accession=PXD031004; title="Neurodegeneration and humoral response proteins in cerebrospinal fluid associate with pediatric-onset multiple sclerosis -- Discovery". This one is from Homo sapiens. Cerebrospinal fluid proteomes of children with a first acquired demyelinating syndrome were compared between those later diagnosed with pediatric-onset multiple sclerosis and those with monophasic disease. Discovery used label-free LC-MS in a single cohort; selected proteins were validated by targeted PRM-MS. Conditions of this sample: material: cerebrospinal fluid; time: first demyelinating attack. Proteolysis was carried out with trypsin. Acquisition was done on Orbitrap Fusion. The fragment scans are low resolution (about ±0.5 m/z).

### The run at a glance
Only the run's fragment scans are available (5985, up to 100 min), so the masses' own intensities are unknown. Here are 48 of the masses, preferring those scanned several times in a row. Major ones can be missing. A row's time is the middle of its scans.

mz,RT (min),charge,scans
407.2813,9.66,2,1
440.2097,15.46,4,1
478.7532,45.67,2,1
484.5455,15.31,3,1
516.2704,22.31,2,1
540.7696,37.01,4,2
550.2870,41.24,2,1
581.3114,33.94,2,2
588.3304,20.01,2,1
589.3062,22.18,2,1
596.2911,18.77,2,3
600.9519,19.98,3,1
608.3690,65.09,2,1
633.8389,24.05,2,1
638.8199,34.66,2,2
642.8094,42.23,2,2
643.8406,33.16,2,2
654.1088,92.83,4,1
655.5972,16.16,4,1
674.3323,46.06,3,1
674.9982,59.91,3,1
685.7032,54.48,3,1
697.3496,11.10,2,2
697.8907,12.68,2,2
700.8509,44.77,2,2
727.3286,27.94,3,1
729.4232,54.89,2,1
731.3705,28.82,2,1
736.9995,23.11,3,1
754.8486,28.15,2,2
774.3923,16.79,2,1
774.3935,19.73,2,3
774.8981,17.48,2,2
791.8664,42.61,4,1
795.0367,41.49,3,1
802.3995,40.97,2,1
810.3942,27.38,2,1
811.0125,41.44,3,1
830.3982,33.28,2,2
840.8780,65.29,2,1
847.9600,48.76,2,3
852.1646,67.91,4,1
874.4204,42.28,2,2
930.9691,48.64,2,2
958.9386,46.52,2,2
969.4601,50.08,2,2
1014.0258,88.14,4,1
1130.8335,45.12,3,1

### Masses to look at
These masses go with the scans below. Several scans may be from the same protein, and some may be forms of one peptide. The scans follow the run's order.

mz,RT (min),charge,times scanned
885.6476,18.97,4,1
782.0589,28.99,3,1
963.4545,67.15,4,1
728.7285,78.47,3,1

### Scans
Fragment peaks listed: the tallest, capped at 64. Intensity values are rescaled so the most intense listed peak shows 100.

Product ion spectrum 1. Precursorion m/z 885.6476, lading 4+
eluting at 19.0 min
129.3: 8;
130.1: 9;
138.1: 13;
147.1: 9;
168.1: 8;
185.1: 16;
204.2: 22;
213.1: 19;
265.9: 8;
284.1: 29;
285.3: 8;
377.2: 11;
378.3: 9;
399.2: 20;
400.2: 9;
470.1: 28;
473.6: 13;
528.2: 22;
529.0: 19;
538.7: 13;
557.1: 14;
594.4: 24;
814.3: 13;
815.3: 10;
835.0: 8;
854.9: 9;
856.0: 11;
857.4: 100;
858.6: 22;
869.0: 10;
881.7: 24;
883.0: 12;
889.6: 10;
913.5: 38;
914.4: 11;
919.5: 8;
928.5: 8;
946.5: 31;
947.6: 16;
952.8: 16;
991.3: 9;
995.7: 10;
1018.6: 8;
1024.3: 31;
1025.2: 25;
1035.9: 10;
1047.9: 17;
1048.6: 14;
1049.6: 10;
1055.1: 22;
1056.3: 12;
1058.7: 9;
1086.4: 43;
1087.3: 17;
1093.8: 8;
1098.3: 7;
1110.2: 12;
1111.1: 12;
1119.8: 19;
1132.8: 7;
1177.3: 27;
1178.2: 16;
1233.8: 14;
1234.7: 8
Assignment: DPADASEAHESSSRGEAGAPGEEDIQGPTKADTEK
P(correct): 0.99
From: Secretogranin-1 (CHGB, P05060)
Identified fragments:
mz,ion
1086.4,y(32)^3+
913.5,b(19)^2+
1024.3,y(30)^3+
946.5,y(9)
284.1,b(3)
470.1,b(5)
1177.3,b(24)^2+
594.4,y(11)^2+
1055.1,b(22)^2+
399.2,b(4)
213.1,b(2)
1119.8,b(23)^2+ or y(22)-H2O^2+
1047.9,y(31)^3+
185.1,a(2)
947.6,y(9) M+1
557.1,b(6)
1233.8,b(25)^2+
814.3,b(16)^2+
883.0,y(26)^3+
1110.2,y(33)^3+
377.2,y(3)
889.6,y(8)
869.0,b(18)-H2O^2+
130.1,y(1)-NH3
147.1,y(1)
129.3,y(1)-H2O

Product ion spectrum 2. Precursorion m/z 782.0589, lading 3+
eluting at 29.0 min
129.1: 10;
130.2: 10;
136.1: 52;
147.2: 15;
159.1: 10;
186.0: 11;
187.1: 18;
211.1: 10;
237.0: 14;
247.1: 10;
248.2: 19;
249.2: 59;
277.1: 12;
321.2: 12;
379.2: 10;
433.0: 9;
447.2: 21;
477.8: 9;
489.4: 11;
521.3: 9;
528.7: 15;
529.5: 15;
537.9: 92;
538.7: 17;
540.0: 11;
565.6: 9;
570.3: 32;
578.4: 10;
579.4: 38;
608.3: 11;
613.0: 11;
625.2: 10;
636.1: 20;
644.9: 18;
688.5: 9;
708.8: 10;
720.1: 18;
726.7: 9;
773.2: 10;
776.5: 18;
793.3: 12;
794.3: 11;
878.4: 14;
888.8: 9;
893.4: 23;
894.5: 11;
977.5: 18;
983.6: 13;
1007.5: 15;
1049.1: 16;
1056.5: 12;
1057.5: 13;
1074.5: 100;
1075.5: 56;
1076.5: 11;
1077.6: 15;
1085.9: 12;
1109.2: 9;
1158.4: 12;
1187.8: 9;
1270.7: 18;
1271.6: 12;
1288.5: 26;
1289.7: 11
Assignment: GQPREPQ[Deamidated]VYTLPPSREEMTK
P(correct): 0.50
Not ruled out: GQ[Deamidated]PREPQVYTLPPSREEMTK - 0.45
Localization is not certain.
From: Immunoglobulin heavy constant gamma 3 (IGHG3, P01860) (or a close relative)
Identified fragments (best match):
mz,ion
1074.5,y(9)
537.9,y(9)^2+
1075.5,y(9) M+1
136.1,imm. Y
579.4,b(10)^2+
570.3,b(15)^3+ or b(10)-H2O^2+
893.4,b(8)
447.2,b(8)^2+
248.2,y(2)
644.9,y(11)^2+
977.5,y(8)
1270.7,b(11)
1049.1,b(18)^2+
147.2,y(1)
1057.5,y(9)-NH3
983.6,b(17)^2+
1271.6,b(11) M+1
1056.5,b(9)
793.3,y(6)
489.4,y(8)^2+
894.5,b(8) M+1
186.0,b(2)
129.1,y(1)-H2O
379.2,y(3)
1187.8,y(10)
726.7,y(12)^2+

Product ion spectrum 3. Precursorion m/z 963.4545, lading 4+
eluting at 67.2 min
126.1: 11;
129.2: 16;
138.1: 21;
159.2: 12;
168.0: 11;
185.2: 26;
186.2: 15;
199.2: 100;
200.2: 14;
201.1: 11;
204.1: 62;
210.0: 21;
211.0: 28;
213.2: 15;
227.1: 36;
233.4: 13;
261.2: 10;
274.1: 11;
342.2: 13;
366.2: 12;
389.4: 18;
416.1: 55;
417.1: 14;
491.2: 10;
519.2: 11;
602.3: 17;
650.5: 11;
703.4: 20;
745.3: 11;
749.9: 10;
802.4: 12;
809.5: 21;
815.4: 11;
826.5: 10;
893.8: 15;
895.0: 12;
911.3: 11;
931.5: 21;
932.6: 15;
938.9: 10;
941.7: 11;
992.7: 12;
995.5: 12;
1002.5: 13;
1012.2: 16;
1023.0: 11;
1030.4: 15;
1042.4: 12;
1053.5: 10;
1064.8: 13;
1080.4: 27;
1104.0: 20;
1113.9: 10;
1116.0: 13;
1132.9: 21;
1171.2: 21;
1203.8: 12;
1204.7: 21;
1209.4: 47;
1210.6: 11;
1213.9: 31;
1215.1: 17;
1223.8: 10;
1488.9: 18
Assignment: IIDGGSGYLC[Carbamidomethyl]EMEPVAHFGLGKDEASSVEVTWPDGK
P(correct): 0.90
From: Cartilage acidic protein 1 (CRTAC1, Q9NQ79)
Identified fragments:
mz,ion
199.2,a(2)
204.1,y(2)
416.1,y(4)
227.1,b(2)
1213.9,y(23)^2+
1080.4,y(20)^2+
1204.7,y(11) or y(23)-H2O^2+
809.5,y(23)^3+
931.5,y(8)
1132.9,y(31)^3+
703.4,y(6)
602.3,y(5)
932.6,y(8) M+1
1030.4,y(9) or y(28)^3+
417.1,y(4) M+1
1116.0,y(21)^2+
1002.5,y(19)-H2O^2+
342.2,b(3)
159.2,imm. W
802.4,y(7)
992.7,y(27)^3+
745.3,b(8)-H2O

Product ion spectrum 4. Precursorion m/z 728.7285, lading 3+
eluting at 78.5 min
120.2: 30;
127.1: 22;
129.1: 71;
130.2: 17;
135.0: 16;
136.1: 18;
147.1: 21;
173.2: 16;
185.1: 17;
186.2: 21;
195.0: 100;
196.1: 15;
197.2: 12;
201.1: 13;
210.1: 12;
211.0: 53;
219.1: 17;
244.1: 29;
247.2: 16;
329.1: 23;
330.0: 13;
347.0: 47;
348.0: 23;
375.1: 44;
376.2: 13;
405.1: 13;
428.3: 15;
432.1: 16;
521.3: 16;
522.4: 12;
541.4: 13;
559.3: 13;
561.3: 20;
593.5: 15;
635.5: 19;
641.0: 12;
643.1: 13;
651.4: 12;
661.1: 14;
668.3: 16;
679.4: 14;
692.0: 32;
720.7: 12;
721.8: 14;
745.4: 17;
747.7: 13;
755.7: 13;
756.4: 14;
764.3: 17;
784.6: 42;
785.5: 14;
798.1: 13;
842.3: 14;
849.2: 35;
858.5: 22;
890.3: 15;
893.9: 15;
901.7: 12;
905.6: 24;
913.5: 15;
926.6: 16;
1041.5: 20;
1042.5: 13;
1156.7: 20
Assignment: MDQLEGQLLAQVLALEKER
P(correct): 0.99
From: Neuronal pentraxin receptor (NPTXR, O95502)
Identified fragments:
mz,ion
347.0,a(3)
375.1,b(3)
784.6,y(14)^2+
849.2,y(15)^2+
692.0,y(12)^2+
905.6,y(16)^2+
858.5,y(7)
561.3,y(4)
1156.7,y(10)
635.5,y(11)^2+
219.1,a(2)
745.4,y(6)
432.1,y(3)
247.2,b(2)
541.4,b(10)-H2O^2+
376.2,b(3) M+1
720.7,b(13)^2+

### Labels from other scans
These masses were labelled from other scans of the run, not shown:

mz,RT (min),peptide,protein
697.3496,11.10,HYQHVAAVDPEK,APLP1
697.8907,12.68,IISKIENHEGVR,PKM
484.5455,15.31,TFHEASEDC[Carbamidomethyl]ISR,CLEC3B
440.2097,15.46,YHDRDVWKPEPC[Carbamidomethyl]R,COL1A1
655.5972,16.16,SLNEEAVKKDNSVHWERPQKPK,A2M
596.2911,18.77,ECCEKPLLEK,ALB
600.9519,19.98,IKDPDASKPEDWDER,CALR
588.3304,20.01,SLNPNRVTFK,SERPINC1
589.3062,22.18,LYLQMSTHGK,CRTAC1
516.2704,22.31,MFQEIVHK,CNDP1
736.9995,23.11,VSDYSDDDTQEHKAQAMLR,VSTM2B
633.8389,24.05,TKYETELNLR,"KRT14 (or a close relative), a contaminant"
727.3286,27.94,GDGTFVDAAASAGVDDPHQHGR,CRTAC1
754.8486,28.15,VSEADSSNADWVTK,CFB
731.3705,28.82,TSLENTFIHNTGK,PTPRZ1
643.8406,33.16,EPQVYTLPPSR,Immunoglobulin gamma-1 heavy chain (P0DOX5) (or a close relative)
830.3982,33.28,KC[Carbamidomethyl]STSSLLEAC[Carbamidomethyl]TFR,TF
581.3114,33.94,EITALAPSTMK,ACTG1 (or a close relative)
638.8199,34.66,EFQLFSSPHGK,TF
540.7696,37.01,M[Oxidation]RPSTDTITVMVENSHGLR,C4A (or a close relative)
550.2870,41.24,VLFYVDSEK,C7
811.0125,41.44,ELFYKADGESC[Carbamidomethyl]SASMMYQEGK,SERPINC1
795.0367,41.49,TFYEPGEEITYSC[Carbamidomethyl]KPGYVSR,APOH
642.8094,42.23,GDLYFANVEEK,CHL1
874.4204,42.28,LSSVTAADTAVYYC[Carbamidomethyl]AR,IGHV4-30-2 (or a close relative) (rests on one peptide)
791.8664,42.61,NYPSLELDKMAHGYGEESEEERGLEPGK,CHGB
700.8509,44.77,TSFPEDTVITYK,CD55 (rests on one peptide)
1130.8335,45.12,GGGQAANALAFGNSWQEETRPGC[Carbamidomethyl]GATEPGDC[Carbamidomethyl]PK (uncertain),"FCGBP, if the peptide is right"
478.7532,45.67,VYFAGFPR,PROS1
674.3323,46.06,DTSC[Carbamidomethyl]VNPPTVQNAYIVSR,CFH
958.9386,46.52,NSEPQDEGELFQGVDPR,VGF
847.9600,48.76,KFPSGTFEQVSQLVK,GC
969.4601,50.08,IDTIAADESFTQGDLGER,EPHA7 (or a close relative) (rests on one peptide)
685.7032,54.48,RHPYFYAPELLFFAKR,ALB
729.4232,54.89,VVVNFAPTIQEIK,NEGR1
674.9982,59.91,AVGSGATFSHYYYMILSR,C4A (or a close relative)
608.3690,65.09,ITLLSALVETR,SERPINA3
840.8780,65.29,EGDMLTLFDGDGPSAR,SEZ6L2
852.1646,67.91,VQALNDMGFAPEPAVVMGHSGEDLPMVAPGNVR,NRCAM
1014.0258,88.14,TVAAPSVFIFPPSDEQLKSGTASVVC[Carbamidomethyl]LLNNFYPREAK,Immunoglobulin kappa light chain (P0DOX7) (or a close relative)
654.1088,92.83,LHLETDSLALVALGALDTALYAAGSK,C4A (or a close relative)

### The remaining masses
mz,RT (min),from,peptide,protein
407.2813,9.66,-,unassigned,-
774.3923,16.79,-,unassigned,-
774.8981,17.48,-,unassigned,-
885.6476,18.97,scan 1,DPADASEAHESSSRGEAGAPGEEDIQGPTKADTEK,CHGB
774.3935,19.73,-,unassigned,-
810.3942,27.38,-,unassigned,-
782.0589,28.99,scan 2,GQPREPQ[Deamidated]VYTLPPSREEMTK (site uncertain),IGHG3 (or a close relative)
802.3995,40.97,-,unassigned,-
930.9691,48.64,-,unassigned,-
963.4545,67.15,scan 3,IIDGGSGYLC[Carbamidomethyl]EMEPVAHFGLGKDEASSVEVTWPDGK,CRTAC1
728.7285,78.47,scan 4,MDQLEGQLLAQVLALEKER,NPTXR